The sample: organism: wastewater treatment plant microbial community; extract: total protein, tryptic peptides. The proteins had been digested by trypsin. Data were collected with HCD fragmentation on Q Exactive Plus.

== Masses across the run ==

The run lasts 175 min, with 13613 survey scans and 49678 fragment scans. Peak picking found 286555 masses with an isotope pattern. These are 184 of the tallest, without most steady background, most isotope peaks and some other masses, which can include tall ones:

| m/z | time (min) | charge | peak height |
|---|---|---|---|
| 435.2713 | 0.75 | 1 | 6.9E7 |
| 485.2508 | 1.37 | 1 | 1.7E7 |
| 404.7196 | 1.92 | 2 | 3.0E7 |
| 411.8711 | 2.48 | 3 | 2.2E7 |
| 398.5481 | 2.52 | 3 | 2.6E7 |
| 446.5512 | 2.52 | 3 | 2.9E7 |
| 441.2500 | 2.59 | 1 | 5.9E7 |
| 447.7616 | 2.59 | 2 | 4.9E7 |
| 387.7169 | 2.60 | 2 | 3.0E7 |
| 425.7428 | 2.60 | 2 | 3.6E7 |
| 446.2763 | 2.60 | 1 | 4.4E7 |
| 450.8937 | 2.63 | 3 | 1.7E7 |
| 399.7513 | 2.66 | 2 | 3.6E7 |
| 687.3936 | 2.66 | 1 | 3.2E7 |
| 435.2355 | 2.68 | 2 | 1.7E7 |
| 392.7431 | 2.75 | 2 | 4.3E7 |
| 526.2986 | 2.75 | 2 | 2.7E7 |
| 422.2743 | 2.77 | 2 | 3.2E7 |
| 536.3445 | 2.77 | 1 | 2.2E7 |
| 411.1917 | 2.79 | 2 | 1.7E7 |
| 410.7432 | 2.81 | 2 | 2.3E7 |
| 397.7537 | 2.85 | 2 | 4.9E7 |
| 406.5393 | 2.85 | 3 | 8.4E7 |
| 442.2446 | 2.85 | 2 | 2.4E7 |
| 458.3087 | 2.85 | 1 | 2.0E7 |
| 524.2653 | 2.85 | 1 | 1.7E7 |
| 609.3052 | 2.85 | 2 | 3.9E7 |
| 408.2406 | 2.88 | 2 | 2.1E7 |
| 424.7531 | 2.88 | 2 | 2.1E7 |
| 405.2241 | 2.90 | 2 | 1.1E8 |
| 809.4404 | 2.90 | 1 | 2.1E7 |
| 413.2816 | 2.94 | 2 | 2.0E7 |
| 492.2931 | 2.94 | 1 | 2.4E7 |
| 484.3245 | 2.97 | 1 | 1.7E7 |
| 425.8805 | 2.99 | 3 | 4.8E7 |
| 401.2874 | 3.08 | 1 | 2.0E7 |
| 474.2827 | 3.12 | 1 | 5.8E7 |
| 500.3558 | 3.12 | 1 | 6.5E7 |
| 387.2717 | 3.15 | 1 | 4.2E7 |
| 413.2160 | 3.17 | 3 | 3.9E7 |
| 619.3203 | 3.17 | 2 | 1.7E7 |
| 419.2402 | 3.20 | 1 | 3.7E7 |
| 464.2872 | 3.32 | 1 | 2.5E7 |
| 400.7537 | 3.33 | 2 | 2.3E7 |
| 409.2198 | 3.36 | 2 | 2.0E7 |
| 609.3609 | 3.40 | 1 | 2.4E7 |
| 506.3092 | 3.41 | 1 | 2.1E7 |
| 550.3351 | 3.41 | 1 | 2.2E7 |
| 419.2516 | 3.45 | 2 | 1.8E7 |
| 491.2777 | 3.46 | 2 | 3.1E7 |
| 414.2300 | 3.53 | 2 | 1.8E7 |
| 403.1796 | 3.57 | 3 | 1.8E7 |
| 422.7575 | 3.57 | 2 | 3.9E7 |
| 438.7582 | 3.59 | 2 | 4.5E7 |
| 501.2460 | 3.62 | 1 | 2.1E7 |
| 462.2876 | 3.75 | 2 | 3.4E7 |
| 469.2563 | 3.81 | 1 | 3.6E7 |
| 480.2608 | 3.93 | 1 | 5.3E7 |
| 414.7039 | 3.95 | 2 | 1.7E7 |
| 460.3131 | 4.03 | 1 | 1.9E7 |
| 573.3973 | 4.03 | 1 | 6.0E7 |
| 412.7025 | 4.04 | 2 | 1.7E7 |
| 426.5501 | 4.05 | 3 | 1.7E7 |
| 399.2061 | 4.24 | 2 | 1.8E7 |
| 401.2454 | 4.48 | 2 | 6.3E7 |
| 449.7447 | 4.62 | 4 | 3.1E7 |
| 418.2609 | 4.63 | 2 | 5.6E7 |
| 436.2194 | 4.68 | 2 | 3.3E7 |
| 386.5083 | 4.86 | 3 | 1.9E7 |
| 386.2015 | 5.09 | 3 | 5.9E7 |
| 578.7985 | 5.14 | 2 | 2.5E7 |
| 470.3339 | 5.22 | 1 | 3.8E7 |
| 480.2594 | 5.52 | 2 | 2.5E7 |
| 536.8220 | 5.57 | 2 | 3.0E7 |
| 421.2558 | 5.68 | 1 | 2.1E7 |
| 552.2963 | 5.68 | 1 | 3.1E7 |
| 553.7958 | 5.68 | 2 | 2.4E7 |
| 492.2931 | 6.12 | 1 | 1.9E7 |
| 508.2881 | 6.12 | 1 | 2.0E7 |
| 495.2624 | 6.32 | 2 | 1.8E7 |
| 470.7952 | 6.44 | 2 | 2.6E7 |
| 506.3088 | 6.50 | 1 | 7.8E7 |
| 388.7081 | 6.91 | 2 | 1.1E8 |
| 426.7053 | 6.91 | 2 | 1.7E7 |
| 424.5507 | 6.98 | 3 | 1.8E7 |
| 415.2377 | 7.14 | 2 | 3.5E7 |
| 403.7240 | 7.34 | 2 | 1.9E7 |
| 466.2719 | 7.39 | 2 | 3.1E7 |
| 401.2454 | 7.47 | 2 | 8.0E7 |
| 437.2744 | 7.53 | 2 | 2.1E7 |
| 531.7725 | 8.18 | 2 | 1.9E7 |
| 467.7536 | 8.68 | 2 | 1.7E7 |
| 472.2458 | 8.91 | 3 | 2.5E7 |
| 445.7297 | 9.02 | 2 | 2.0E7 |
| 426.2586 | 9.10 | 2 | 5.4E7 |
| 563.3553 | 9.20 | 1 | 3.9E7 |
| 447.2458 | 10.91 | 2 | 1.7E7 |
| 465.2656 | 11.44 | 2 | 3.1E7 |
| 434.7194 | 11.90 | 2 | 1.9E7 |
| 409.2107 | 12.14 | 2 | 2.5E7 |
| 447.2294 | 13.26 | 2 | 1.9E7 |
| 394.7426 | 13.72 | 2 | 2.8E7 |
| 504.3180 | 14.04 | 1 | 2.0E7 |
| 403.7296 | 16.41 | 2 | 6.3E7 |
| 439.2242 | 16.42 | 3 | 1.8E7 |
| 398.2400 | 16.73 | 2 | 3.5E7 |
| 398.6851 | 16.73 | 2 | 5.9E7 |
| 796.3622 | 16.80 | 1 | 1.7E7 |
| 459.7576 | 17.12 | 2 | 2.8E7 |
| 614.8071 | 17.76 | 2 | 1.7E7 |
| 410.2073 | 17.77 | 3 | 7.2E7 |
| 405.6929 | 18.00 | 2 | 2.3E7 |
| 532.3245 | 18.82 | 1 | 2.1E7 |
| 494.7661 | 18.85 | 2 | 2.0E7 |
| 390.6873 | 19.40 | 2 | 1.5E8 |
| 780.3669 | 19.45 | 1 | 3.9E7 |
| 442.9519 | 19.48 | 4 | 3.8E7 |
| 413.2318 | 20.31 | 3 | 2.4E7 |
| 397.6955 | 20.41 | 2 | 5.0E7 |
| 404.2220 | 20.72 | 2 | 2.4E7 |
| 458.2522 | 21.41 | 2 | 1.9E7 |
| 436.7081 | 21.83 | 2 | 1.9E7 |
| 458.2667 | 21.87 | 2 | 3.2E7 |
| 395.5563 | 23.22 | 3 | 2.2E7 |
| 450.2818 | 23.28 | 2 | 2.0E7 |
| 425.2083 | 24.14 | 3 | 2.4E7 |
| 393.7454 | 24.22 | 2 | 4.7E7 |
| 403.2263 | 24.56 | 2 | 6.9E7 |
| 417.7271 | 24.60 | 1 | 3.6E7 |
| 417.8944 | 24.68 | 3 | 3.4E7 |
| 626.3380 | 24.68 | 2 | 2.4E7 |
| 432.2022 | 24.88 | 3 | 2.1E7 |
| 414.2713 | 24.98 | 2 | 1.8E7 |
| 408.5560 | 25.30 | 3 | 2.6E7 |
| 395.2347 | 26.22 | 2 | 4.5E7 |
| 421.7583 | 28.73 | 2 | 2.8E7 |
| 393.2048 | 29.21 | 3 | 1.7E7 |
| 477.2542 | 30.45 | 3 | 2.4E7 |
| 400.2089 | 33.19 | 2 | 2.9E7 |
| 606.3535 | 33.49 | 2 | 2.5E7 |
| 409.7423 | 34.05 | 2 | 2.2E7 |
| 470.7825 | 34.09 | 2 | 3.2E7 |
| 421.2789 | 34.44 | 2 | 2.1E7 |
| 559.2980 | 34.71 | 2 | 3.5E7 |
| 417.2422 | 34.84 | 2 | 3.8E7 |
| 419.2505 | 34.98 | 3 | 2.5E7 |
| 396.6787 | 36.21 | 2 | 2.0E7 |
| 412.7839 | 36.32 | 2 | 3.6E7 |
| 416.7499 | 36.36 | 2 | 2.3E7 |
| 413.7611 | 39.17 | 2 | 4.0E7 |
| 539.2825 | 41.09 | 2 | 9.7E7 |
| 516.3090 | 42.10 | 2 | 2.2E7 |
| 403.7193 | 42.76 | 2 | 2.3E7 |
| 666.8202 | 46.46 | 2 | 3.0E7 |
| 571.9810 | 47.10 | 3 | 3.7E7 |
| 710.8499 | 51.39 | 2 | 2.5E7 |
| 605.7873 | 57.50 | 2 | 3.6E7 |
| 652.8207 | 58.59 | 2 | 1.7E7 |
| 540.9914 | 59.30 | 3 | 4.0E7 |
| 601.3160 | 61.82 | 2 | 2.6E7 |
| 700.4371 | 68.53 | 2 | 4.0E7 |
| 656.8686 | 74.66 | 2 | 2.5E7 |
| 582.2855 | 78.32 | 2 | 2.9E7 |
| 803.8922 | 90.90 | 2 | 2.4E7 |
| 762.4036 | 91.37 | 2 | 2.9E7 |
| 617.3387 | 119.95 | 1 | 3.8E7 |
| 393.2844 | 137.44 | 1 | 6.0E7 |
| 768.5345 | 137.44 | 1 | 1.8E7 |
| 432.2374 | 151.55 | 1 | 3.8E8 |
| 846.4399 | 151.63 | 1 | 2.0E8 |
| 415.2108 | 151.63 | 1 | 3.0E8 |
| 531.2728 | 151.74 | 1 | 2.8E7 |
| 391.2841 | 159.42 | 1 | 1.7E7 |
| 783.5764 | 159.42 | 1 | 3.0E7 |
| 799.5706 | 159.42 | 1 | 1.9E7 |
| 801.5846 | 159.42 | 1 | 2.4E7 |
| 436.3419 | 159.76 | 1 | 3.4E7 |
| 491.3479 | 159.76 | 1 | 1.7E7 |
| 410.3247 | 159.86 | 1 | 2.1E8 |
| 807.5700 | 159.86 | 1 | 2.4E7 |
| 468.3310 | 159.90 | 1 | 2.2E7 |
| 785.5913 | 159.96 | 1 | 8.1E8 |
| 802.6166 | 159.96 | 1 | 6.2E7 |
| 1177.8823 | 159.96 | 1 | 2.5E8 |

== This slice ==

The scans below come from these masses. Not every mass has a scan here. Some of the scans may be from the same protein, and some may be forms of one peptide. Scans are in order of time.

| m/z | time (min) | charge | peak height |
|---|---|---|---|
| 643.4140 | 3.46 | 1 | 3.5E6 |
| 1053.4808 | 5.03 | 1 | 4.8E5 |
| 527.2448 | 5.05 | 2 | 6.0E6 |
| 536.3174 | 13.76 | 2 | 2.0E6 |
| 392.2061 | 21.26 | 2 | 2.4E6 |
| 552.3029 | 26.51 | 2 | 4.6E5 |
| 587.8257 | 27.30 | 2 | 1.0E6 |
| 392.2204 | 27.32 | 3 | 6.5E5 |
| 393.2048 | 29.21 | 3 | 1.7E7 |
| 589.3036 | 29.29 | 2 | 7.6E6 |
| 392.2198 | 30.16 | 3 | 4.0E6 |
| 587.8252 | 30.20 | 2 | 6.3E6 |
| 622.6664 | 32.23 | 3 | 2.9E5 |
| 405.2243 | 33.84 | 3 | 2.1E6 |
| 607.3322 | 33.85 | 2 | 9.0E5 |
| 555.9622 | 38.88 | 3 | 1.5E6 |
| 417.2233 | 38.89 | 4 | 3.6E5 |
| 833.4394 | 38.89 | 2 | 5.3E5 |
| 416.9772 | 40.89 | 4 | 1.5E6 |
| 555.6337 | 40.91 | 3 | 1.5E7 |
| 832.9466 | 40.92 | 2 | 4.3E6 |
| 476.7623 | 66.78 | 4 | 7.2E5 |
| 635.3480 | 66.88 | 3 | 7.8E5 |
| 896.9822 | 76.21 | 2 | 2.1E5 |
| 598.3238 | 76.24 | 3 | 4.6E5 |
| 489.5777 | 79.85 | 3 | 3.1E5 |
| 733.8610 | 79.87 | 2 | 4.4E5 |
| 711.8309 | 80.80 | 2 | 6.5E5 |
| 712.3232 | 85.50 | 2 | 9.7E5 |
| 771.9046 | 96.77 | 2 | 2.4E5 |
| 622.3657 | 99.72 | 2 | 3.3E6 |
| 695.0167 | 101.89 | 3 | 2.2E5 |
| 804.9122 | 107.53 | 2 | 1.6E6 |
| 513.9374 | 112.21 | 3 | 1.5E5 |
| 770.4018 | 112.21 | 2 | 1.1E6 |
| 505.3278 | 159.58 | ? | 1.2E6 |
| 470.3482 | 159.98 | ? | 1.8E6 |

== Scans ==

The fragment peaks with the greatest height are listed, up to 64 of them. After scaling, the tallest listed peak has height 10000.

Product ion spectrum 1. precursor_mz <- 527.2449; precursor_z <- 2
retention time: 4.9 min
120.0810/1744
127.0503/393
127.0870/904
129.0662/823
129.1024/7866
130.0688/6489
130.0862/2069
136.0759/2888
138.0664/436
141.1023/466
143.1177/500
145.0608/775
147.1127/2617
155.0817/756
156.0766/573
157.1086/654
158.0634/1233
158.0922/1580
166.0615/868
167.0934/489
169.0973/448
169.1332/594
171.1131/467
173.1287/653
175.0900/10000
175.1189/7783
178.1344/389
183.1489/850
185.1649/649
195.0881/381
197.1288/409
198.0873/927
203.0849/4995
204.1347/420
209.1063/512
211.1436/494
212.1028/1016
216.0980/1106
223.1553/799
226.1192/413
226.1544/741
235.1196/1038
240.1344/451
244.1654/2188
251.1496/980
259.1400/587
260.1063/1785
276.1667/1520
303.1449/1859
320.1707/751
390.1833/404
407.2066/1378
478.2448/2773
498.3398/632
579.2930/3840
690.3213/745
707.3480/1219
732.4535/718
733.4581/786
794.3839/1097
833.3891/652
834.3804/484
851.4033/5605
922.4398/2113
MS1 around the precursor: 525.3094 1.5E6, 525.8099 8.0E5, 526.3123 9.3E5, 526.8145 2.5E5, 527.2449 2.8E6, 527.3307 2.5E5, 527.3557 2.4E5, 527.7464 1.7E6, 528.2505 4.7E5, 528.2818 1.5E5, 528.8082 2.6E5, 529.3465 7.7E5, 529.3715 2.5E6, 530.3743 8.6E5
Fragment annotation:
mz,ion
175.1189,y1 +R
276.1667,y2 +T
407.2066,y3 +M
478.2448,y4 +A
579.2930,y5 +T
707.3480,y6 +Q
794.3839,y7 +S
851.4033,y8 +G
922.4398,y9 +A
203.0849,b2 +MA
260.1063,b3 +G
157.1086,y1-H2O
158.0922,y1-NH3
259.1400,y2-NH3
390.1833,y3-NH3
690.3213,y6-NH3
833.3891,y8-H2O
834.3804,y8-NH3
175.0900,a2
127.0503,GS-H2O internal
129.0662,AG internal
145.0608,GS internal
198.0873,SQ-H2O internal
216.0980,SQ internal
Match: MAGSQTAMTR, probability 99%
From: Poly(3-hydroxyalkanoate) polymerase subunit PhaE (E4Q23_03970, A0ABX1TRX7, Candidatus Accumulibacter)

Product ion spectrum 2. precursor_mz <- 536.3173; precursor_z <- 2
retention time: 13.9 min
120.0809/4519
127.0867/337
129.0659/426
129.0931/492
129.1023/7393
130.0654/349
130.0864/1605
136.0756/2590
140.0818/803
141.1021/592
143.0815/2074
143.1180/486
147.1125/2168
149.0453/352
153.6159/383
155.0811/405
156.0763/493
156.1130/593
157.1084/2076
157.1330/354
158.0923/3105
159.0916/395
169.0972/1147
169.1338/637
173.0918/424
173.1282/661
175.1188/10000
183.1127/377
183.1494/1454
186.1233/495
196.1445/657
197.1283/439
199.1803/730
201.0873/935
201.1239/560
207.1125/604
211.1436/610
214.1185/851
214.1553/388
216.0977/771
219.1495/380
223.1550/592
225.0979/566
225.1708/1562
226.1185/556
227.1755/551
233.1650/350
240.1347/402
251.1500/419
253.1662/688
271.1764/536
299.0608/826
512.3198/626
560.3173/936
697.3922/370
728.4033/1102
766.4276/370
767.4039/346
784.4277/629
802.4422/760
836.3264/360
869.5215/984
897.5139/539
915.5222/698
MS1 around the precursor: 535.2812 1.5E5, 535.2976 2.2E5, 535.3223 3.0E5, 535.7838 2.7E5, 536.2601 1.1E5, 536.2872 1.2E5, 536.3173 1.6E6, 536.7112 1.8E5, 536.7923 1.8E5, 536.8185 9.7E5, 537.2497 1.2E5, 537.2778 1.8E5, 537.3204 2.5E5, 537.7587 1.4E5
Fragment annotation:
mz,ion
175.1188,y1 +R
560.3173,y5
802.4422,y7 +IE
915.5222,y8 +L
512.3198,b4
697.3922,b6 +QG
784.4277,b7 +S
897.5139,b8 +L
157.1084,y1-H2O
158.0923,y1-NH3
271.1764,y2-NH3
253.1662,b2-NH3
766.4276,b7-H2O
767.4039,b7-NH3
869.5215,a8
Match: RLIEQGSLR, probability 95% or RLGVAEASIR, probability 5%
From: Ammonia monooxygenase subunit A (SAMN06296273_0178, A0A285C1U6, Nitrosomonas ureae)

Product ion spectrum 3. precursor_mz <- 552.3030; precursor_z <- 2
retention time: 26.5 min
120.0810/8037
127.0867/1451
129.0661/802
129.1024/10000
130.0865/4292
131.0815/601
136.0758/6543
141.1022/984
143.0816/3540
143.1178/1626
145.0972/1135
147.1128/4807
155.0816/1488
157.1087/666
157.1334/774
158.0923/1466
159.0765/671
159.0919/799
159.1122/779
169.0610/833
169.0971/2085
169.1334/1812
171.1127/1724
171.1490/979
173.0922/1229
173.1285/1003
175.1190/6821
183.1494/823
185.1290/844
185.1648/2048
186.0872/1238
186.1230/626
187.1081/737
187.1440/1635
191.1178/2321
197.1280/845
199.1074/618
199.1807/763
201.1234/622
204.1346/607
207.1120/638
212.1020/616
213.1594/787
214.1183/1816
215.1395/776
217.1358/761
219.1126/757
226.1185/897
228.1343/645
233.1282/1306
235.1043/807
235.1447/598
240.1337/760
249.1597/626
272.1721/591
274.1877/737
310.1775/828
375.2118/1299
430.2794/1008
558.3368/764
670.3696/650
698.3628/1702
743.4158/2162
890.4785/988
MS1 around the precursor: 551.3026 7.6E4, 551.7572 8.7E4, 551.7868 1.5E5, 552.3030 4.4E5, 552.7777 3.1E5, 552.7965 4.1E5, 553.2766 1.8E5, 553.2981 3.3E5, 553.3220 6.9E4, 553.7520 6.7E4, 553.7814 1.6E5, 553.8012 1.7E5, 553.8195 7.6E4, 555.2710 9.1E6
Fragment annotation:
mz,ion
175.1190,y1 +R
274.1877,y2 +V
430.2794,y4 +GV
558.3368,y5 +Q
743.4158,y7 +GQ
890.4785,y8 +F
143.0816,b2 +AA
214.1183,b3 +A
157.1087,y1-H2O
158.0923,y1-NH3
186.1230,a3
120.0810,F immonium
Match: AAAFGQQGVVR, probability 99%
From: Phosphoenolpyruvate carboxykinase [GTP] (pckG, A0A5S4ER61, Candidatus Accumulibacter)

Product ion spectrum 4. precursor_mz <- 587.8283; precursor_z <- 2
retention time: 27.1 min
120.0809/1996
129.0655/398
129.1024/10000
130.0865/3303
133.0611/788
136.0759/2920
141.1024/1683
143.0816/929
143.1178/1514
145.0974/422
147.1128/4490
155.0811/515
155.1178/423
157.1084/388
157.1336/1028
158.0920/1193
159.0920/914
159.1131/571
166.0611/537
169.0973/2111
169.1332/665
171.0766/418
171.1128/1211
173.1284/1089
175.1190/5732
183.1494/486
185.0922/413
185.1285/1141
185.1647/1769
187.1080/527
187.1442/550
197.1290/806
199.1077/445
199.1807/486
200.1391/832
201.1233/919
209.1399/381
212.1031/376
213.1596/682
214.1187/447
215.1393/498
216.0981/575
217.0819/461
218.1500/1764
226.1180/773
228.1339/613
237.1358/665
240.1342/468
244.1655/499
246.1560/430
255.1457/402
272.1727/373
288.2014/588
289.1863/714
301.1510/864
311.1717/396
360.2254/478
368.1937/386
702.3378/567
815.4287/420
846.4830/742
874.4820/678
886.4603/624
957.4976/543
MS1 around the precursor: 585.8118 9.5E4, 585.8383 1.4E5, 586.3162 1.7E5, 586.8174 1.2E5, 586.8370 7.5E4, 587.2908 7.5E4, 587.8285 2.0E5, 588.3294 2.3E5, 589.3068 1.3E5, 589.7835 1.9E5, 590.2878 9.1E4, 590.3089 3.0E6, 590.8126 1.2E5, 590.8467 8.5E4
Fragment annotation:
mz,ion
147.1128,y1 +K
218.1500,y2 +A
289.1863,y3 +A
360.2254,y4 +A
702.3378,b6
815.4287,b7 +I
886.4603,b8 +A
957.4976,b9 +A
129.1024,y1-H2O
130.0865,y1-NH3
200.1391,y2-H2O
201.1233,y2-NH3
Match: SRTDEIIAAAK, probability 90%
From: Ammonia monooxygenase subunit A (SAMN06296273_0178, A0A285C1U6, Nitrosomonas ureae)

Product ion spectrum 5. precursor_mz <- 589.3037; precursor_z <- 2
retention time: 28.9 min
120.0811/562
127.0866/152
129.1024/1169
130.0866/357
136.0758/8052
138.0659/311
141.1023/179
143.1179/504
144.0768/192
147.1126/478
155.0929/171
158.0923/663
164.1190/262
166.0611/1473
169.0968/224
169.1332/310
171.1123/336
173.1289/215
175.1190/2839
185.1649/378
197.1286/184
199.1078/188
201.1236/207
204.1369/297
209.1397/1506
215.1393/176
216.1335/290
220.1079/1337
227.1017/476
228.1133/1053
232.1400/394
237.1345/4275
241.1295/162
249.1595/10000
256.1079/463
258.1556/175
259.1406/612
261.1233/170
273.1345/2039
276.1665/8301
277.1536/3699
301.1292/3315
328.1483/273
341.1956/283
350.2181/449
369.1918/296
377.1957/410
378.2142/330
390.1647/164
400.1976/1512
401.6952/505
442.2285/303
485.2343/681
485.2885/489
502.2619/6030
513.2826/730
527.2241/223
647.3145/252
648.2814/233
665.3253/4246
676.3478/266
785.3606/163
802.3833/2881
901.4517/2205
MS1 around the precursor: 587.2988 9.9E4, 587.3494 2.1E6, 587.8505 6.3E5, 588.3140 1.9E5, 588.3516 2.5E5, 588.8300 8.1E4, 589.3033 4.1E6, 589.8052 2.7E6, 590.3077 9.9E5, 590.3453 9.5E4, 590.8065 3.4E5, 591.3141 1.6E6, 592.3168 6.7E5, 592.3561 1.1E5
Fragment annotation:
mz,ion
175.1190,y1 +R
276.1665,y2 +T
502.2619,y4 +PE
665.3253,y5 +Y
802.3833,y6 +H
401.6952,y6^2+
901.4517,y7 +V
277.1536,b2 +YI
513.2826,b4 +VH
676.3478,b5 +Y
158.0923,y1-NH3
258.1556,y2-H2O
485.2343,y4-NH3
647.3145,y5-H2O
785.3606,y6-NH3
442.2285,y7-H2O^2+
259.1406,b2-H2O
249.1595,a2
485.2885,a4
199.1078,PE-CO internal
209.1397,VH-CO internal
227.1017,PE internal
237.1345,VH internal
261.1233,YP internal
273.1345,HY-CO internal
301.1292,HY internal
328.1483,PET internal
350.2181,IVH internal
390.1647,YPE internal
400.1976,VHY internal
527.2241,HYPE internal
136.0758,Y immonium
Match: YIVHYPETR, probability 99%
From: Phosphoenolpyruvate carboxykinase [GTP] (pckG, A0A5S4ER61, Candidatus Accumulibacter)

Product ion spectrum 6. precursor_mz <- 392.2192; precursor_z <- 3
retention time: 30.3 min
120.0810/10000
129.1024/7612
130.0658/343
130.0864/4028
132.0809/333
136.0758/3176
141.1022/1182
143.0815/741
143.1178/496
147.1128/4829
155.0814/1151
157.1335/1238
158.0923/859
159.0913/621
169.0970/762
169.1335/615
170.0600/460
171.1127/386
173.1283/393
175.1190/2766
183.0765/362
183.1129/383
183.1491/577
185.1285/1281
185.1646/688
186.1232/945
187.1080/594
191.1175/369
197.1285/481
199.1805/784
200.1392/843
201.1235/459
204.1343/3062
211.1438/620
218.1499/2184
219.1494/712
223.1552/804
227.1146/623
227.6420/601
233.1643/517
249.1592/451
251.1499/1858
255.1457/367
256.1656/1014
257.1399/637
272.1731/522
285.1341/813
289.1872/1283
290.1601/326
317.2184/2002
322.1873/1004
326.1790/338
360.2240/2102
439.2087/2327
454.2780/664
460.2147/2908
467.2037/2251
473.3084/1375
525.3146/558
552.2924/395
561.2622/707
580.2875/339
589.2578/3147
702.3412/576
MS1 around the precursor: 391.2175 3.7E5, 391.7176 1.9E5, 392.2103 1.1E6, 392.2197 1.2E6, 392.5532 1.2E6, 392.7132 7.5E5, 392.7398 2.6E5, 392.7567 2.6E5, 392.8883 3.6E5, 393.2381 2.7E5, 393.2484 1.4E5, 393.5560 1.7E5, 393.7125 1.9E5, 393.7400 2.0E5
The same neutral mass as scan 4, at another charge, but 3 min later. The peaks in common include scan 4's b6, y1, y2, y3 and y4.
Fragment annotation:
mz,ion
147.1128,y1 +K
218.1499,y2 +A
289.1872,y3 +A
360.2240,y4 +A
473.3084,y5 +I
460.2147,b4
589.2578,b5 +E
702.3412,b6 +I
129.1024,y1-H2O
130.0864,y1-NH3
200.1392,y2-H2O
201.1235,y2-NH3
227.1146,b2-NH3
561.2622,a5
256.1656,IAA internal
Match: SRTDEIIAAAK, probability 99%
From: Ammonia monooxygenase subunit A (SAMN06296273_0178, A0A285C1U6, Nitrosomonas ureae)

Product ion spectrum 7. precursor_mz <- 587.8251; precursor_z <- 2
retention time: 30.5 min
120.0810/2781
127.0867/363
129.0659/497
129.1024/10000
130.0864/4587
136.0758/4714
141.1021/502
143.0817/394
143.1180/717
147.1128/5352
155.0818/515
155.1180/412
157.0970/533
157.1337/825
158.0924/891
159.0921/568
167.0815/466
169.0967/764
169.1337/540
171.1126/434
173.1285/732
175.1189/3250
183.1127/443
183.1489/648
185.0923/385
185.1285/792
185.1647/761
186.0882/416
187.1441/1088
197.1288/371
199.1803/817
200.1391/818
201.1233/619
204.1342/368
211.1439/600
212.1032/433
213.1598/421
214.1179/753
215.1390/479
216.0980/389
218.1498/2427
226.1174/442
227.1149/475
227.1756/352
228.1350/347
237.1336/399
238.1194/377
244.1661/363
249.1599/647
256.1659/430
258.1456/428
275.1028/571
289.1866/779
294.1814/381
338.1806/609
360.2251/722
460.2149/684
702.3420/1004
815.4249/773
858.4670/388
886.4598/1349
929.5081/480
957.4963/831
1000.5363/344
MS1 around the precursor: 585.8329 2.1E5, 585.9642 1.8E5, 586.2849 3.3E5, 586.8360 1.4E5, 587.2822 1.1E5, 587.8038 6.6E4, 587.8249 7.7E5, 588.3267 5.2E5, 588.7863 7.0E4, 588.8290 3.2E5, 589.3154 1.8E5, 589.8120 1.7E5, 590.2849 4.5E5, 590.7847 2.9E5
The same neutral mass as scan 6, in a different charge state and at about the same time. Shared peaks include that scan's b4, b6, y1, y2, y3 and y4.
Fragment annotation:
mz,ion
147.1128,y1 +K
218.1498,y2 +A
289.1866,y3 +A
360.2251,y4 +A
460.2149,b4
702.3420,b6 +EI
815.4249,b7 +I
886.4598,b8 +A
957.4963,b9 +A
129.1024,y1-H2O
130.0864,y1-NH3
200.1391,y2-H2O
201.1233,y2-NH3
227.1149,b2-NH3
858.4670,a8
929.5081,a9
214.1179,AAA internal
256.1659,IAA internal
Match: SRTDEIIAAAK, probability 99%
From: Ammonia monooxygenase subunit A (SAMN06296273_0178, A0A285C1U6, Nitrosomonas ureae)

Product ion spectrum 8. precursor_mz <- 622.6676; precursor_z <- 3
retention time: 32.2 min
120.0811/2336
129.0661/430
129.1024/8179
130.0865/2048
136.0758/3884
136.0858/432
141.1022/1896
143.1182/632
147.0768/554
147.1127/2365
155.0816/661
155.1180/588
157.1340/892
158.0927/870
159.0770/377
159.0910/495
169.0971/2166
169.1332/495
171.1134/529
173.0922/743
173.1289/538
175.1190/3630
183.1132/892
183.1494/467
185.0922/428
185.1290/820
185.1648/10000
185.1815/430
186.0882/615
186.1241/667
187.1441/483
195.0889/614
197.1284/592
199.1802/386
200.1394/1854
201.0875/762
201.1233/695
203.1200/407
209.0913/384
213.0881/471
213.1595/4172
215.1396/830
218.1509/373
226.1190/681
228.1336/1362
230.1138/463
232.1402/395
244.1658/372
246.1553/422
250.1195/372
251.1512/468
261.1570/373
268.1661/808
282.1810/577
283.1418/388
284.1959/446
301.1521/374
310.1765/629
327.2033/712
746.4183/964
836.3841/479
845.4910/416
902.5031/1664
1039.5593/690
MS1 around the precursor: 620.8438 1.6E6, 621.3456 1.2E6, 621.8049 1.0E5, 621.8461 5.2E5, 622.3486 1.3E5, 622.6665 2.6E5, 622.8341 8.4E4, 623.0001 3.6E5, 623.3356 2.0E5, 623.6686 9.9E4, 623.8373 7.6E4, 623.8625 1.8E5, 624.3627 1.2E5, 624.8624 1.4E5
Fragment annotation:
mz,ion
175.1190,y1 +R
246.1553,y2 +A
746.4183,y8
845.4910,y9 +V
902.5031,y10 +G
1039.5593,y11 +H
213.1595,b2 +VI
284.1959,b3 +A
158.0927,y1-NH3
185.1648,a2
186.0882,GAG internal
228.1336,GVA internal
230.1138,TGA internal
Match: VIAETGAGQHGVASATVAAR, probability 90%
From: Tryptophan synthase beta chain (trpB, A0A1H2PXU9, Nitrosomonas communis)

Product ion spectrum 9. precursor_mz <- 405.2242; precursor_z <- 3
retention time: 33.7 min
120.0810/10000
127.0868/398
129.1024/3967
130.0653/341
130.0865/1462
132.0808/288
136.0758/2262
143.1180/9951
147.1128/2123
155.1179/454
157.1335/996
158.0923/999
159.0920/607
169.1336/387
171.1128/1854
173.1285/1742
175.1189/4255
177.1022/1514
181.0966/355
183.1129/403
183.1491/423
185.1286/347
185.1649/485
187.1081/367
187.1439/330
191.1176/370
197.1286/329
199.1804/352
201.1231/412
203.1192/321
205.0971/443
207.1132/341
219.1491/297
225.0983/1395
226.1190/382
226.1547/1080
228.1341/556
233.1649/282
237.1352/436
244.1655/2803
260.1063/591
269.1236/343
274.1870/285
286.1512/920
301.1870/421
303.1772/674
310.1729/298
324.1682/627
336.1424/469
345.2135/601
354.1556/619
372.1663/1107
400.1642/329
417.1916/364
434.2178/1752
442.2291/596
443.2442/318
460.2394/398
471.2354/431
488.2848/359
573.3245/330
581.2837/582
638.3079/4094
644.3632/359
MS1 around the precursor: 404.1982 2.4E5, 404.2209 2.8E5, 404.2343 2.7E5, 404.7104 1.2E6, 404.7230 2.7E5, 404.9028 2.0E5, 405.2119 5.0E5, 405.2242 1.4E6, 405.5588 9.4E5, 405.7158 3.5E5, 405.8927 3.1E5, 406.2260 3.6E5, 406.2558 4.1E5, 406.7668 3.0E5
Fragment annotation:
mz,ion
147.1128,y1 +K
244.1655,y2 +P
345.2135,y3 +T
460.2394,y4 +D
573.3245,y5 +L
644.3632,y6 +A
372.1663,b3 +FSH
471.2354,b4 +V
129.1024,y1-H2O
130.0865,y1-NH3
226.1547,y2-H2O
442.2291,y4-H2O
354.1556,b3-H2O
207.1132,a2
324.1682,SHV internal
120.0810,F immonium
Match: FSHVVALDTPK, probability 75%

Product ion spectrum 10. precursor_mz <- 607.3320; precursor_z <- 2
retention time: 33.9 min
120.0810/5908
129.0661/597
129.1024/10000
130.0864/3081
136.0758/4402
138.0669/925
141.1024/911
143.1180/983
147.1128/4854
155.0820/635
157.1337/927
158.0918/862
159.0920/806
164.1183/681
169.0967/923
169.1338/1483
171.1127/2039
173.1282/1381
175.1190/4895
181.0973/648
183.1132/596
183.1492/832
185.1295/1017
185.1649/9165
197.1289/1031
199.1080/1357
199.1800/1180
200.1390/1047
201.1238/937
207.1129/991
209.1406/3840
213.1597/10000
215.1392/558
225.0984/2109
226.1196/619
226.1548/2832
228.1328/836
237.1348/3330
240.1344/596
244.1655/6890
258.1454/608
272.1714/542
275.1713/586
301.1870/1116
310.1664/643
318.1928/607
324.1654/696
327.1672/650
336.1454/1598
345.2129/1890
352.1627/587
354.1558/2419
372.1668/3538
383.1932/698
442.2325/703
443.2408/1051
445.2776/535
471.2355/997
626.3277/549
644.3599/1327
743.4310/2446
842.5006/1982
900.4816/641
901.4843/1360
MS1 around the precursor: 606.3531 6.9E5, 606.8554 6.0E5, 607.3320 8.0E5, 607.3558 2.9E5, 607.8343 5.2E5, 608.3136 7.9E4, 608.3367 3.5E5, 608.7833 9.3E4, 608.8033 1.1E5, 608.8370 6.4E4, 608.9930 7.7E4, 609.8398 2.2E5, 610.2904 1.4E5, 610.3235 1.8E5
Fragment annotation:
mz,ion
147.1128,y1 +K
244.1655,y2 +P
345.2129,y3 +T
644.3599,y6 +ALD
743.4310,y7 +V
842.5006,y8 +V
372.1668,b3 +FSH
471.2355,b4 +V
129.1024,y1-H2O
130.0864,y1-NH3
226.1548,y2-H2O
442.2325,y4-H2O
354.1558,b3-H2O
207.1129,a2
443.2408,a4
324.1654,SHV internal
120.0810,F immonium
Match: FSHVVALDTPK, probability 75%

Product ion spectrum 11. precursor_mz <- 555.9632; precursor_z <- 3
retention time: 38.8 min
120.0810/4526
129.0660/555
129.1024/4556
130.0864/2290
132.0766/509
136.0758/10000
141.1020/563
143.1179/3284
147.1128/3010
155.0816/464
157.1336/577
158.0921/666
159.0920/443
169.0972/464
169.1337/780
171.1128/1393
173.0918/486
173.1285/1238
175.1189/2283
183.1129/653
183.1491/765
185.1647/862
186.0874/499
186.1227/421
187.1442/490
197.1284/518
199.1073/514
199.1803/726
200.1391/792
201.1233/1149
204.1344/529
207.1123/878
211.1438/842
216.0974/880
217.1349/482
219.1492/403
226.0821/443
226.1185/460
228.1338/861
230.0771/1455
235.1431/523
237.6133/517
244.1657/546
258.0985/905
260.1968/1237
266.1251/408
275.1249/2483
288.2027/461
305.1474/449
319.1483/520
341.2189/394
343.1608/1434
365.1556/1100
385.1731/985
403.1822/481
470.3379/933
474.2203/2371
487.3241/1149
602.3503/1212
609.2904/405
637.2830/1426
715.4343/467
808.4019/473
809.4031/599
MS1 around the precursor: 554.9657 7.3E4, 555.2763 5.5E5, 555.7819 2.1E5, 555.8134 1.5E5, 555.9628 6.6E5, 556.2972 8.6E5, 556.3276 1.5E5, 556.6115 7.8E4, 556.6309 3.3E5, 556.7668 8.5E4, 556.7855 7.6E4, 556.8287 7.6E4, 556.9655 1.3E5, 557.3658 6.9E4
Fragment annotation:
mz,ion
147.1128,y1 +K
260.1968,y2 +I
187.1442,y3^2+ +L
487.3241,y4 +N
244.1657,y4^2+
602.3503,y5 +N(deam)
715.4343,y6 +L
275.1249,b2 +HH
403.1822,b3 +Q
474.2203,b4 +A
237.6133,b4^2+
637.2830,b5 +Y
319.1483,b5^2+
129.1024,y1-H2O
130.0864,y1-NH3
385.1731,b3-H2O
609.2904,a5
341.2189,NLI internal
343.1608,NLN(deam) internal
136.0758,Y immonium
Match: HHQAYVTNLN(deam)NLIK, probability 95%
From: Superoxide dismutase (sodB, A0A080LTY3, Candidatus Accumulibacter)

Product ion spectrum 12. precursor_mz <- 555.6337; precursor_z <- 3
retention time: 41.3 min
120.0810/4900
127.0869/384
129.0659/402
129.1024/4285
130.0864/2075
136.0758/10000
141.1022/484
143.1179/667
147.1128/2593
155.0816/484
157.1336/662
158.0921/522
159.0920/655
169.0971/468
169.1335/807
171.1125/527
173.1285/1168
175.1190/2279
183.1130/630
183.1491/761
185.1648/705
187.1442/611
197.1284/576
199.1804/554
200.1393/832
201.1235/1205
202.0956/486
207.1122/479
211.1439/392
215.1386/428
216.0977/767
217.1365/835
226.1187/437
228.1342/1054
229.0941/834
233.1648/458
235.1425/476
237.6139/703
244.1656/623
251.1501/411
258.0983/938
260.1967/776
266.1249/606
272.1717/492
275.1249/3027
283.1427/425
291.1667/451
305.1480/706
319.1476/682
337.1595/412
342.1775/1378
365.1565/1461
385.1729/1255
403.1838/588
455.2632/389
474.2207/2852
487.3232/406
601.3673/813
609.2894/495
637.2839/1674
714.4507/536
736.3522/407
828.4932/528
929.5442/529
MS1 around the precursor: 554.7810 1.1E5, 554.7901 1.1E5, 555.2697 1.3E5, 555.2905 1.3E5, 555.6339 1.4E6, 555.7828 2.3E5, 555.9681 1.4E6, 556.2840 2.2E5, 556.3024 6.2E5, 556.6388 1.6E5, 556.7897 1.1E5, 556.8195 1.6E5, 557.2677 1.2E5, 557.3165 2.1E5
Compared with scan 11, this peptide measures about 0.99 Da lighter. Recurring here: that scan's b4^2+, b5, b5^2+, y1, y2, y3^2+, y4 and y4^2+. Shifted by that mass: that scan's y5 to 601.3673, y6 to 714.4507.
Fragment annotation:
mz,ion
147.1128,y1 +K
260.1967,y2 +I
187.1442,y3^2+ +L
487.3232,y4 +N
244.1656,y4^2+
601.3673,y5 +N
714.4507,y6 +L
828.4932,y7 +N
929.5442,y8 +T
275.1249,b2 +HH
403.1838,b3 +Q
202.0956,b3^2+
474.2207,b4 +A
237.6139,b4^2+
637.2839,b5 +Y
319.1476,b5^2+
736.3522,b6 +V
129.1024,y1-H2O
130.0864,y1-NH3
385.1729,b3-H2O
609.2894,a5
173.1285,VT-CO internal
183.1130,VT-H2O internal
200.1393,NL-CO internal
201.1235,VT internal
216.0977,TN internal
228.1342,NL internal
229.0941,NN internal
266.1249,HQ internal
337.1595,HQA internal
342.1775,NLN internal
455.2632,LNNL internal
136.0758,Y immonium
Match: HHQAYVTNLNNLIK, probability 99%
From: Superoxide dismutase (sodB, A0A080LTY3, Candidatus Accumulibacter)

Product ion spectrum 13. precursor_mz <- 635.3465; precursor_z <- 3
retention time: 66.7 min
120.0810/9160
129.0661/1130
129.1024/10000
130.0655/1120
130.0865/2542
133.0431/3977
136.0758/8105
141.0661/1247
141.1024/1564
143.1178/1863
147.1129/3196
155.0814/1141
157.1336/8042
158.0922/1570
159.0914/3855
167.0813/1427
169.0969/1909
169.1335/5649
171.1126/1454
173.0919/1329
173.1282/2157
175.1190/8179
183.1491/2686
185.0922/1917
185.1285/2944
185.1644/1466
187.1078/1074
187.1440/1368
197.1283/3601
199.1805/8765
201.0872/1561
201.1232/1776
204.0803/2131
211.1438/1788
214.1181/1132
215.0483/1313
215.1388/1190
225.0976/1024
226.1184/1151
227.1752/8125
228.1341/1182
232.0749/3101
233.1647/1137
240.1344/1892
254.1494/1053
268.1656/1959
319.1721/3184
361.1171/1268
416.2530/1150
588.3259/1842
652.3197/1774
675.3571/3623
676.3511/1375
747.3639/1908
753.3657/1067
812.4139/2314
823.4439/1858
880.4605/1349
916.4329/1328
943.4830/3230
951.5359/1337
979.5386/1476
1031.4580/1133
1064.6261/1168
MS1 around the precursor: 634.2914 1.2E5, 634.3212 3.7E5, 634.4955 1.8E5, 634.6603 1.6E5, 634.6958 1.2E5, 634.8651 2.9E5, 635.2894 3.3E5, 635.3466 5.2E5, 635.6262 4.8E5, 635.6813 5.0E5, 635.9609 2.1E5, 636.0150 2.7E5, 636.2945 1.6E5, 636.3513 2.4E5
Fragment annotation:
mz,ion
175.1190,y1 +R
588.3259,y4 +WLN
675.3571,y5 +S
812.4139,y6 +H
214.1181,b3 +GGV
823.4439,b9
880.4605,b10 +G
979.5386,b11 +V
158.0922,y1-NH3
951.5359,a11
159.0914,W immonium
Match: GGVALRPGDGVIHSWLNR, probability 90%
From: Aconitate hydratase B (ACCUM_2991, A0A5S4EQ30, Candidatus Accumulibacter)

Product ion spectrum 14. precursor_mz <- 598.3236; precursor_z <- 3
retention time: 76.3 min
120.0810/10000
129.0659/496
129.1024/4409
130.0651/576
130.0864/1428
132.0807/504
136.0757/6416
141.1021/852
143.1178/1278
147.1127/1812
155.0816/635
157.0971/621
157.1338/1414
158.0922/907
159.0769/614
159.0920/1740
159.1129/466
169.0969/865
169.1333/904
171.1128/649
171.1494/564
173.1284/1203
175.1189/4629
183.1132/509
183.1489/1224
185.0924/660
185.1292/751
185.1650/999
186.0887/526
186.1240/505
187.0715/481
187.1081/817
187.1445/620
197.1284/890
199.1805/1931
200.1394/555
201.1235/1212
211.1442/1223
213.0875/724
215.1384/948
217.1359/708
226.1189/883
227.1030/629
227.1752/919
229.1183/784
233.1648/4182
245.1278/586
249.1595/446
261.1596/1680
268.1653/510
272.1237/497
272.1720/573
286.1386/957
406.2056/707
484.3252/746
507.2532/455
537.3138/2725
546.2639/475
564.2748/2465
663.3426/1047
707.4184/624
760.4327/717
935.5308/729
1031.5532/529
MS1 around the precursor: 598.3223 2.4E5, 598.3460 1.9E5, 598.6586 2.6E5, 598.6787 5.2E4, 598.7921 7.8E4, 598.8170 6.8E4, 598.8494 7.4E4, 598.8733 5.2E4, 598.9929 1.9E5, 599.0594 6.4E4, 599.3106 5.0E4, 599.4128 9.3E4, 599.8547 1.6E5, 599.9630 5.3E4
Fragment annotation:
mz,ion
175.1189,y1 +R
406.2056,y4 +GSS
507.2532,y5 +T
564.2748,y6 +G
663.3426,y7 +V
186.1240,b2 +KG
760.4327,b7
1031.5532,b10 +VGD
158.0922,y1-NH3
245.1278,y2-NH3
546.2639,y6-H2O
169.0969,b2-NH3
272.1720,a3
272.1237,VGD internal
136.0757,Y immonium
Match: KGNLIAYVGDVVGTGSSR, probability 90%
From: Aconitate hydratase B (ACCUM_2991, A0A5S4EQ30, Candidatus Accumulibacter)

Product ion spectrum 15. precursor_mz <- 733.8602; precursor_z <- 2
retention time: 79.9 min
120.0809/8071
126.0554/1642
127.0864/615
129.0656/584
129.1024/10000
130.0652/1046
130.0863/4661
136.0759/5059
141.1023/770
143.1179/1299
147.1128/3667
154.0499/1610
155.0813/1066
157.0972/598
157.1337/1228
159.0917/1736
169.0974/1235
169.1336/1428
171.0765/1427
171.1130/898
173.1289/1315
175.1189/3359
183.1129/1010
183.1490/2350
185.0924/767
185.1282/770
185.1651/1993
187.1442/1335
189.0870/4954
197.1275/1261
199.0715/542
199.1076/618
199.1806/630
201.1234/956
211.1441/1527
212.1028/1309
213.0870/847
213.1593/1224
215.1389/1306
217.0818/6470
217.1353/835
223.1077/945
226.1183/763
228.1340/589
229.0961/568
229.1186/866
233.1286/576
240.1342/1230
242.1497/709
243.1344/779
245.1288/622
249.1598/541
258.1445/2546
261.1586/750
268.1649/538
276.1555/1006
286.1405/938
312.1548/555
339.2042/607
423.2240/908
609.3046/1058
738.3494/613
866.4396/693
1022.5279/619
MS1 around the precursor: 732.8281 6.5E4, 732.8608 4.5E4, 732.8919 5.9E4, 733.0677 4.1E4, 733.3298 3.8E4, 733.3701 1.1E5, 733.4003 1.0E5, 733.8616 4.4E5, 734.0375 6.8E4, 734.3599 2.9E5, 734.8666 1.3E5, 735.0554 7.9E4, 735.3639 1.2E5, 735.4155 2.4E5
Fragment annotation:
mz,ion
147.1128,y1 +K
276.1555,y2 +E
423.2240,y3 +F
609.3046,y4 +W
738.3494,y5 +E
866.4396,y6 +K
1022.5279,y8 +GV
217.0818,b2 +SE
129.1024,y1-H2O
130.0863,y1-NH3
258.1445,y2-H2O
199.0715,b2-H2O
312.1548,b3-H2O
189.0870,a2
286.1405,LDG internal
120.0809,F immonium
159.0917,W immonium
Match: SELDGVKEWFEK, probability 99%
From: a variant or close relative of Phosphoenolpyruvate carboxykinase [GTP] (pckG, A0A5S4ER61, Candidatus Accumulibacter)

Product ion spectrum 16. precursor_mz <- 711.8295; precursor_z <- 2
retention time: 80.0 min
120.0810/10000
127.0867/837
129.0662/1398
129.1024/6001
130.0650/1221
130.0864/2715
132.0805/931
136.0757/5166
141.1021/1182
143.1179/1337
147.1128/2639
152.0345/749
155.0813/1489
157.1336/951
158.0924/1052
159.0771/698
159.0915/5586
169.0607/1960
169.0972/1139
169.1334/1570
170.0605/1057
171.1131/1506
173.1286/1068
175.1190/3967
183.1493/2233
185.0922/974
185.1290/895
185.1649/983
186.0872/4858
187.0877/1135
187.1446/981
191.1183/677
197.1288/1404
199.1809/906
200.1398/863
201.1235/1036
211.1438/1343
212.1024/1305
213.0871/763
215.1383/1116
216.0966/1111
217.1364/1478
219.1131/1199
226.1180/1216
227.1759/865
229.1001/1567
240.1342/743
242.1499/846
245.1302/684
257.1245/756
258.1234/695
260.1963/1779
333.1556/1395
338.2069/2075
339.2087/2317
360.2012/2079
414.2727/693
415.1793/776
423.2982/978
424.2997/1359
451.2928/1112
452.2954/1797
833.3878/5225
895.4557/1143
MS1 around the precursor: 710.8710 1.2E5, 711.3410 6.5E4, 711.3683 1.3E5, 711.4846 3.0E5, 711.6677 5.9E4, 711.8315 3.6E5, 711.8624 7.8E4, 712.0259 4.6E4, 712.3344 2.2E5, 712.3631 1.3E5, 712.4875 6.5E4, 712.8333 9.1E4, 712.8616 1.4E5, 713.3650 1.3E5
Fragment annotation:
mz,ion
175.1190,y1 +R
360.2012,y3 +NA
833.3878,y8
186.0872,b2 +GQ
333.1556,b3 +F
169.0607,b2-NH3
158.0924,a2
120.0810,F immonium
159.0915,W immonium
Match: GQFAWPGFGDNAR, probability 90%
From: Phosphoenolpyruvate carboxykinase [GTP] (pckG, A0A5S4ER61, Candidatus Accumulibacter)

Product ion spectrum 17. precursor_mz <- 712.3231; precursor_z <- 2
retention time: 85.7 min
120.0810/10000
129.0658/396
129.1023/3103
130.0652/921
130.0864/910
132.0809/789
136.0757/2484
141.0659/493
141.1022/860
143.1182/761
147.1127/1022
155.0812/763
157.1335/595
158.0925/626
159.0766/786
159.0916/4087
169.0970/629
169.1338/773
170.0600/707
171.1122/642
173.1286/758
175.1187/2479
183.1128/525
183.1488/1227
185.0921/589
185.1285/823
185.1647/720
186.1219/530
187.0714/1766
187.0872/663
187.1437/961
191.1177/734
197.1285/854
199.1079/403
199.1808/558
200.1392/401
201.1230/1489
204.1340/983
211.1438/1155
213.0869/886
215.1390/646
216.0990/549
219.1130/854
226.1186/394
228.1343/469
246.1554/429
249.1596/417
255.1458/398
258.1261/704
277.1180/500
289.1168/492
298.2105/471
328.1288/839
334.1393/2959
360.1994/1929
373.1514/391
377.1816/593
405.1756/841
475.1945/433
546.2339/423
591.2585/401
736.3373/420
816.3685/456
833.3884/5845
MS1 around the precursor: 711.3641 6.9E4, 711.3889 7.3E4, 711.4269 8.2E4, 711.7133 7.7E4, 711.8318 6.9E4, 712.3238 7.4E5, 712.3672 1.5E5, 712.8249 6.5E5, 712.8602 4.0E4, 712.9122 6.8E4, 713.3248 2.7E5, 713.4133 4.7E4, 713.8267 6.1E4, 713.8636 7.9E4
Fragment annotation:
mz,ion
175.1187,y1 +R
246.1554,y2 +A
360.1994,y3 +N
736.3373,y7
833.3884,y8 +P
187.0714,b2 +GE
334.1393,b3 +F
405.1756,b4 +A
591.2585,b5 +W
158.0925,y1-NH3
816.3685,y8-NH3
159.0766,a2
377.1816,a4
155.0812,PG internal
191.1177,FA-CO internal
219.1130,FA internal
277.1180,EF internal
120.0810,F immonium
159.0916,W immonium
Match: GEFAWPGFGDNAR, probability 99%
From: Phosphoenolpyruvate carboxykinase [GTP] (pckG, A0A5S4ER61, Candidatus Accumulibacter) (or a close relative)

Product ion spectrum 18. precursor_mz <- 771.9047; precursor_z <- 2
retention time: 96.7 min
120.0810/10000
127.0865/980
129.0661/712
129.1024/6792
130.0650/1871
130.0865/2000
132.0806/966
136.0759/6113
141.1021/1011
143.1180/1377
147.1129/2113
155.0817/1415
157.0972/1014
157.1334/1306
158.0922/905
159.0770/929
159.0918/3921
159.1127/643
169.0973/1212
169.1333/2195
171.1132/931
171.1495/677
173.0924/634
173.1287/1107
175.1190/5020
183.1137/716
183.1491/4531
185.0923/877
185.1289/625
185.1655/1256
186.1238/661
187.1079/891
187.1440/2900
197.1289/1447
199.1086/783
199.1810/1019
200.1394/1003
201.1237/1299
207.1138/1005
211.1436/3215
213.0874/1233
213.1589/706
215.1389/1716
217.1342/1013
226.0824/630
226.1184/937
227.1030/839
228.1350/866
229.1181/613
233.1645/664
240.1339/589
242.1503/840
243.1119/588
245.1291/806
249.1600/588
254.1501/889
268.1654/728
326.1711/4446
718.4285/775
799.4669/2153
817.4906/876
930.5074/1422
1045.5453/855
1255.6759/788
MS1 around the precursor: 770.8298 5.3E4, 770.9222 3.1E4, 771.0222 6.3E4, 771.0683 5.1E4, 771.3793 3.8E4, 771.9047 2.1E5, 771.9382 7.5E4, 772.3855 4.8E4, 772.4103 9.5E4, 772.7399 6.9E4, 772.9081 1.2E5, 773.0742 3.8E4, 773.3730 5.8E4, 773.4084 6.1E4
Fragment annotation:
mz,ion
175.1190,y1 +R
799.4669,y7
930.5074,y8 +M
1255.6759,y11 +PLD
157.0972,b2 +GV
158.0922,y1-NH3
129.1024,a2
Match: GVMPLDMPESVLVR, probability 85%
From: Aconitate hydratase B (ACCUM_2991, A0A5S4EQ30, Candidatus Accumulibacter)

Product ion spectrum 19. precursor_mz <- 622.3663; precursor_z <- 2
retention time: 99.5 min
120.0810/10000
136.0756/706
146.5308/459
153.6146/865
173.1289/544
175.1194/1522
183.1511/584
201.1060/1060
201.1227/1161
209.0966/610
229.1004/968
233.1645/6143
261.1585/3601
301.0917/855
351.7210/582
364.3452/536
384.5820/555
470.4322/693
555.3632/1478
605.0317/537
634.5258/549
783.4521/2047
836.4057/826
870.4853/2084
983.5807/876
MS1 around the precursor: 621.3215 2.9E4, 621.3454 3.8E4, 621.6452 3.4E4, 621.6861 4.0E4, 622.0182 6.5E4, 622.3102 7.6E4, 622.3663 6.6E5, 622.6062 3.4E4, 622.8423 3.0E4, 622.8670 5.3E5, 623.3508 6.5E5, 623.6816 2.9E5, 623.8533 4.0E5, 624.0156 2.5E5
Fragment annotation:
mz,ion
175.1194,y1 +R
555.3632,y5
783.4521,y7 +PM
870.4853,y8 +S
983.5807,y9 +L
261.1585,b2 +FL
233.1645,a2
173.1289,LS-CO internal
201.1060,PM-CO internal
201.1227,LS internal
229.1004,PM internal
120.0810,F immonium
Match: FLLSPMPGLLR, probability 99%
From: Biotin carboxylase (ACCUM_4114, A0A5S4EMU8, Candidatus Accumulibacter)

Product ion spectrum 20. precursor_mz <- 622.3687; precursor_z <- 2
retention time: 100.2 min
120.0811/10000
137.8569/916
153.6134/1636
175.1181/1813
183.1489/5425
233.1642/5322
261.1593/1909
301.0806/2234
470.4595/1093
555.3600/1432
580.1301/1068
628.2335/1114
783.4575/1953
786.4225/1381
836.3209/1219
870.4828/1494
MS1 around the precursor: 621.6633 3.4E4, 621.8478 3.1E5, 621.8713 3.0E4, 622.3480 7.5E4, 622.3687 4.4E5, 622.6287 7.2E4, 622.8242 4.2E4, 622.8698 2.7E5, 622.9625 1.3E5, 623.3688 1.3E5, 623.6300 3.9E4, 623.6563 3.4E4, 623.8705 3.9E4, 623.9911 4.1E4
Same precursor as scan 19. Shared peaks include scan 19's b2, y1, y5, y7 and y8.
Fragment annotation:
mz,ion
175.1181,y1 +R
555.3600,y5
783.4575,y7 +PM
870.4828,y8 +S
261.1593,b2 +FL
786.4225,b7
233.1642,a2
120.0811,F immonium
Match: FLLSPMPGLLR, probability 99%
From: Biotin carboxylase (ACCUM_4114, A0A5S4EMU8, Candidatus Accumulibacter)

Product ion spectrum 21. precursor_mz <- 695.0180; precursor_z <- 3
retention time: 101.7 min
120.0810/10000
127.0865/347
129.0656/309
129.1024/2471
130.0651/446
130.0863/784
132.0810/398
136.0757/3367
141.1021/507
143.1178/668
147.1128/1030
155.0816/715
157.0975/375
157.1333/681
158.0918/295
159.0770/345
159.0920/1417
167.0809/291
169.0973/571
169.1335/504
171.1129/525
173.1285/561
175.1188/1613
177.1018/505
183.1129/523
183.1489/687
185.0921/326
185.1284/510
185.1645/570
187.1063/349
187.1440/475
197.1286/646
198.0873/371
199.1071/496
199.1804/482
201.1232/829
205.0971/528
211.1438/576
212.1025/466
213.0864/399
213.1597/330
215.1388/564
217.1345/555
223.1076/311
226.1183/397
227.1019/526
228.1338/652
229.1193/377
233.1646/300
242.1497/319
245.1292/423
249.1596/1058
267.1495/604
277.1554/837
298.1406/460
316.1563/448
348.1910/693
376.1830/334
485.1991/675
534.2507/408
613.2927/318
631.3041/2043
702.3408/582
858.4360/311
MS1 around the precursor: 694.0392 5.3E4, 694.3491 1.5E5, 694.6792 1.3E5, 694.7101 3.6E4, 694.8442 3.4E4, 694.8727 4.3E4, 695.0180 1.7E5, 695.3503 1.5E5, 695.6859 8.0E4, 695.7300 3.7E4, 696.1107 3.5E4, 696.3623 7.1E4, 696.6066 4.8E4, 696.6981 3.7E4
Fragment annotation:
mz,ion
147.1128,y1 +K
376.1830,y3 +ND
534.2507,y5 +GT
631.3041,y6 +P
316.1563,y6^2+
702.3408,y7 +A
858.4360,y9 +GV
277.1554,b2 +LY
348.1910,b3 +A
129.1024,y1-H2O
130.0863,y1-NH3
613.2927,y6-H2O
249.1596,a2
127.0865,PG-CO internal
129.0656,AG internal
141.1021,AP-CO internal
143.1178,VA-CO internal
155.0816,PG internal
157.0975,GV internal
157.1333,AI-CO internal
159.0770,GT internal
169.0973,AP internal
171.1129,VA internal
177.1018,GF-CO internal
185.1284,AI internal
199.1071,PE-CO internal
205.0971,GF internal
212.1025,NP internal
226.1183,APG internal
227.1019,PE internal
228.1338,IN internal
298.1406,PEA internal
485.1991,PGTND internal
120.0810,F immonium
136.0757,Y immonium
Match: LYAINPEAGFFGVAPGTNDK at M+2, probability 90%
From: Phosphoenolpyruvate carboxykinase [GTP] (pckG, A0A5S4ER61, Candidatus Accumulibacter)

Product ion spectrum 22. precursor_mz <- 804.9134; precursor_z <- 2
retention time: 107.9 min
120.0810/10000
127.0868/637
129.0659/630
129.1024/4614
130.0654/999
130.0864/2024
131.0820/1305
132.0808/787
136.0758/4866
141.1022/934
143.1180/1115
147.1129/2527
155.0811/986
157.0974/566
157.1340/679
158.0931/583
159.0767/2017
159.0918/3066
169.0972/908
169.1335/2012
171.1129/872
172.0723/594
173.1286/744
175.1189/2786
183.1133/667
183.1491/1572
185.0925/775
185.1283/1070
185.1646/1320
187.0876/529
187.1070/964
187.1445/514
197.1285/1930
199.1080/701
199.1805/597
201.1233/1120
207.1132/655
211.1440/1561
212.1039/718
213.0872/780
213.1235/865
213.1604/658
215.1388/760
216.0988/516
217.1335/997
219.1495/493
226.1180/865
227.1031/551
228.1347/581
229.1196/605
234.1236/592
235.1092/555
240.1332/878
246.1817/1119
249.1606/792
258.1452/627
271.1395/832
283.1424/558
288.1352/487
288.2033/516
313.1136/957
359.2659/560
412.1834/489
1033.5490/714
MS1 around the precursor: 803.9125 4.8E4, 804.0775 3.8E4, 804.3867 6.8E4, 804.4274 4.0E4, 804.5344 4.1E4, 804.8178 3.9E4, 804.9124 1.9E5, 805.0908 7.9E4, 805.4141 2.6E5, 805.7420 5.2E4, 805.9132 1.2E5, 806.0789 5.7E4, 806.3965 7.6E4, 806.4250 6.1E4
Fragment annotation:
mz,ion
147.1129,y1 +K
246.1817,y2 +V
359.2659,y3 +L
1033.5490,y9
159.0767,b2 +SA
258.1452,b3 +V
129.1024,y1-H2O
130.0864,y1-NH3
240.1332,b3-H2O
412.1834,b5-NH3
131.0820,a2
228.1347,AVG internal
271.1395,VGN internal
120.0810,F immonium
159.0918,W immonium
Match: SAVGNFGSGWTWLVK, probability 85%
From: Superoxide dismutase (sodB, A0A080LTY3, Candidatus Accumulibacter)

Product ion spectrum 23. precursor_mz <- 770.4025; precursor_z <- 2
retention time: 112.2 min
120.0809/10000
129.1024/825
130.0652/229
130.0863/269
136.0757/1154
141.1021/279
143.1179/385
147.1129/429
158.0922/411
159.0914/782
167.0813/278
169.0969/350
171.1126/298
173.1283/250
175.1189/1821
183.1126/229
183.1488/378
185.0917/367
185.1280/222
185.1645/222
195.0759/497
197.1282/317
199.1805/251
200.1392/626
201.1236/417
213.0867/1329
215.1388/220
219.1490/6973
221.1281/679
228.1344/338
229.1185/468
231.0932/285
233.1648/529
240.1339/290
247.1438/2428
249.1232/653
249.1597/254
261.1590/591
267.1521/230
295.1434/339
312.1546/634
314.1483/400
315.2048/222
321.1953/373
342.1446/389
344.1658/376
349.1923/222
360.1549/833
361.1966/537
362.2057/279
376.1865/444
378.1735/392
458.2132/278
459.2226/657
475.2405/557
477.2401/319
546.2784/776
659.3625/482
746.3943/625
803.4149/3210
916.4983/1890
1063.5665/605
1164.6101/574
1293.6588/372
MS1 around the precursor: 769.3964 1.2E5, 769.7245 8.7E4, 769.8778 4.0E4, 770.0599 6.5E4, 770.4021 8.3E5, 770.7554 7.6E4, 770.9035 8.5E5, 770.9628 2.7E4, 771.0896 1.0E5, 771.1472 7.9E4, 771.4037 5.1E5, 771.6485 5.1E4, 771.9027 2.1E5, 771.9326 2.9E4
Fragment annotation:
mz,ion
175.1189,y1 +R
361.1966,y2 +W
475.2405,y3 +N
546.2784,y4 +A
659.3625,y5 +L
746.3943,y6 +S
803.4149,y7 +G
916.4983,y8 +L
1063.5665,y9 +F
1164.6101,y10 +T
1293.6588,y11 +E
247.1438,b2 +FV
376.1865,b3 +E
158.0922,y1-NH3
458.2132,y3-NH3
459.2226,b4-H2O
219.1490,a2
143.1179,LG-CO internal
171.1126,LG internal
173.1283,SL-CO internal
183.1126,SL-H2O internal
185.1280,LA internal
201.1236,SL internal
221.1281,TF-CO internal
229.1185,VE internal
233.1648,FL-CO internal
249.1232,TF internal
261.1590,FL internal
362.2057,TFL internal
120.0809,F immonium
159.0914,W immonium
Match: FVETFLGSLANWR, probability 99%
From: a variant or close relative of Superoxide dismutase (sodB, A0A080LTY3, Candidatus Accumulibacter)

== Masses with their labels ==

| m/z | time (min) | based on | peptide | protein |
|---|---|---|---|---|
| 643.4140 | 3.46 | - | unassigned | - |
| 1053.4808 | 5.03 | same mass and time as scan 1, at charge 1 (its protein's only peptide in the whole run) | MAGSQTAMTR | Poly(3-hydroxyalkanoate) polymerase subunit PhaE (A0ABX1TRX7) (rests on one peptide) |
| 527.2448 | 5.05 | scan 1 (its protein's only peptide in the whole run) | MAGSQTAMTR | Poly(3-hydroxyalkanoate) polymerase subunit PhaE (A0ABX1TRX7) (rests on one peptide) |
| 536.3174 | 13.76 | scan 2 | RLIEQGSLR | Ammonia monooxygenase subunit A (A0A285C1U6) |
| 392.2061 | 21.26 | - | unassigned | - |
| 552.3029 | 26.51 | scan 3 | AAAFGQQGVVR | pckG |
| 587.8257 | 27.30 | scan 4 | SRTDEIIAAAK | Ammonia monooxygenase subunit A (A0A285C1U6) |
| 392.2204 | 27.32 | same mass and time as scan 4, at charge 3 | SRTDEIIAAAK | Ammonia monooxygenase subunit A (A0A285C1U6) |
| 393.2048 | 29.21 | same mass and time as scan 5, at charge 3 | YIVHYPETR | pckG |
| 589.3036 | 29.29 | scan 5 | YIVHYPETR | pckG |
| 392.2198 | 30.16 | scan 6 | SRTDEIIAAAK | Ammonia monooxygenase subunit A (A0A285C1U6) |
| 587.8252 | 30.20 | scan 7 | SRTDEIIAAAK | Ammonia monooxygenase subunit A (A0A285C1U6) |
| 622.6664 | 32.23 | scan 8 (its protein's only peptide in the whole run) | VIAETGAGQHGVASATVAAR | trpB (rests on one peptide) |
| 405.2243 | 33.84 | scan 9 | FSHVVALDTPK (uncertain) | - |
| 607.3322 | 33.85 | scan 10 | FSHVVALDTPK (uncertain) | - |
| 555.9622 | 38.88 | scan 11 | HHQAYVTNLN(deam)NLIK | sodB |
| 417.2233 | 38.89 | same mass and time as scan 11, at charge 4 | HHQAYVTNLN(deam)NLIK | sodB |
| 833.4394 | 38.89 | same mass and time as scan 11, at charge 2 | HHQAYVTNLN(deam)NLIK | sodB |
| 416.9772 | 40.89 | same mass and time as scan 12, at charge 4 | HHQAYVTNLNNLIK | sodB |
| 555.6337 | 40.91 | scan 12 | HHQAYVTNLNNLIK | sodB |
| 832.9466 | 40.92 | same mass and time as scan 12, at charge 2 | HHQAYVTNLNNLIK | sodB |
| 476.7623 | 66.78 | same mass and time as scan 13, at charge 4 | GGVALRPGDGVIHSWLNR | Aconitate hydratase B (A0A5S4EQ30) |
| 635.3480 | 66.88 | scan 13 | GGVALRPGDGVIHSWLNR | Aconitate hydratase B (A0A5S4EQ30) |
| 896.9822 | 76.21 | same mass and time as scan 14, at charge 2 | KGNLIAYVGDVVGTGSSR | Aconitate hydratase B (A0A5S4EQ30) |
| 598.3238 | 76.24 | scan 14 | KGNLIAYVGDVVGTGSSR | Aconitate hydratase B (A0A5S4EQ30) |
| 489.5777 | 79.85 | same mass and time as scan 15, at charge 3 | SELDGVKEWFEK | a variant or close relative of pckG |
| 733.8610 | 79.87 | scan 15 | SELDGVKEWFEK | a variant or close relative of pckG |
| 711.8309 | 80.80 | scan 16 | GQFAWPGFGDNAR | pckG |
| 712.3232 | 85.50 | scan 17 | GEFAWPGFGDNAR | pckG (or a close relative) |
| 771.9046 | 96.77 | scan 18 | GVMPLDMPESVLVR | Aconitate hydratase B (A0A5S4EQ30) |
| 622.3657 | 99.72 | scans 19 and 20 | FLLSPMPGLLR | Biotin carboxylase (A0A5S4EMU8) |
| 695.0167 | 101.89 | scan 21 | LYAINPEAGFFGVAPGTNDK at M+2 | pckG |
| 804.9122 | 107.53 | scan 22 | SAVGNFGSGWTWLVK | sodB |
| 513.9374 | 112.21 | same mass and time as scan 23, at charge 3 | FVETFLGSLANWR | a variant or close relative of sodB |
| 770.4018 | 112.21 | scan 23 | FVETFLGSLANWR | a variant or close relative of sodB |
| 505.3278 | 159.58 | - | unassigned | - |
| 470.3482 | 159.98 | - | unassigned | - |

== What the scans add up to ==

- Scans 2, 4, 6 and 7: 2 peptides of Ammonia monooxygenase subunit A (SAMN06296273_0178, A0A285C1U6, Nitrosomonas ureae). These scans cover residues 2-12 and 201-209 of its 274 residues.
- Scans 3, 5, 15, 16, 17 and 21: 6 peptides of Phosphoenolpyruvate carboxykinase [GTP] (pckG, A0A5S4ER61, Candidatus Accumulibacter) or of its close relatives.
- Scans 11, 12, 22 and 23: 3 peptides of Superoxide dismutase (sodB, A0A080LTY3, Candidatus Accumulibacter) or of its close relatives.
- Scans 13, 14 and 18: 3 peptides of Aconitate hydratase B (ACCUM_2991, A0A5S4EQ30, Candidatus Accumulibacter). These scans cover residues 228-245, 472-489 and 526-539 of its 868 residues.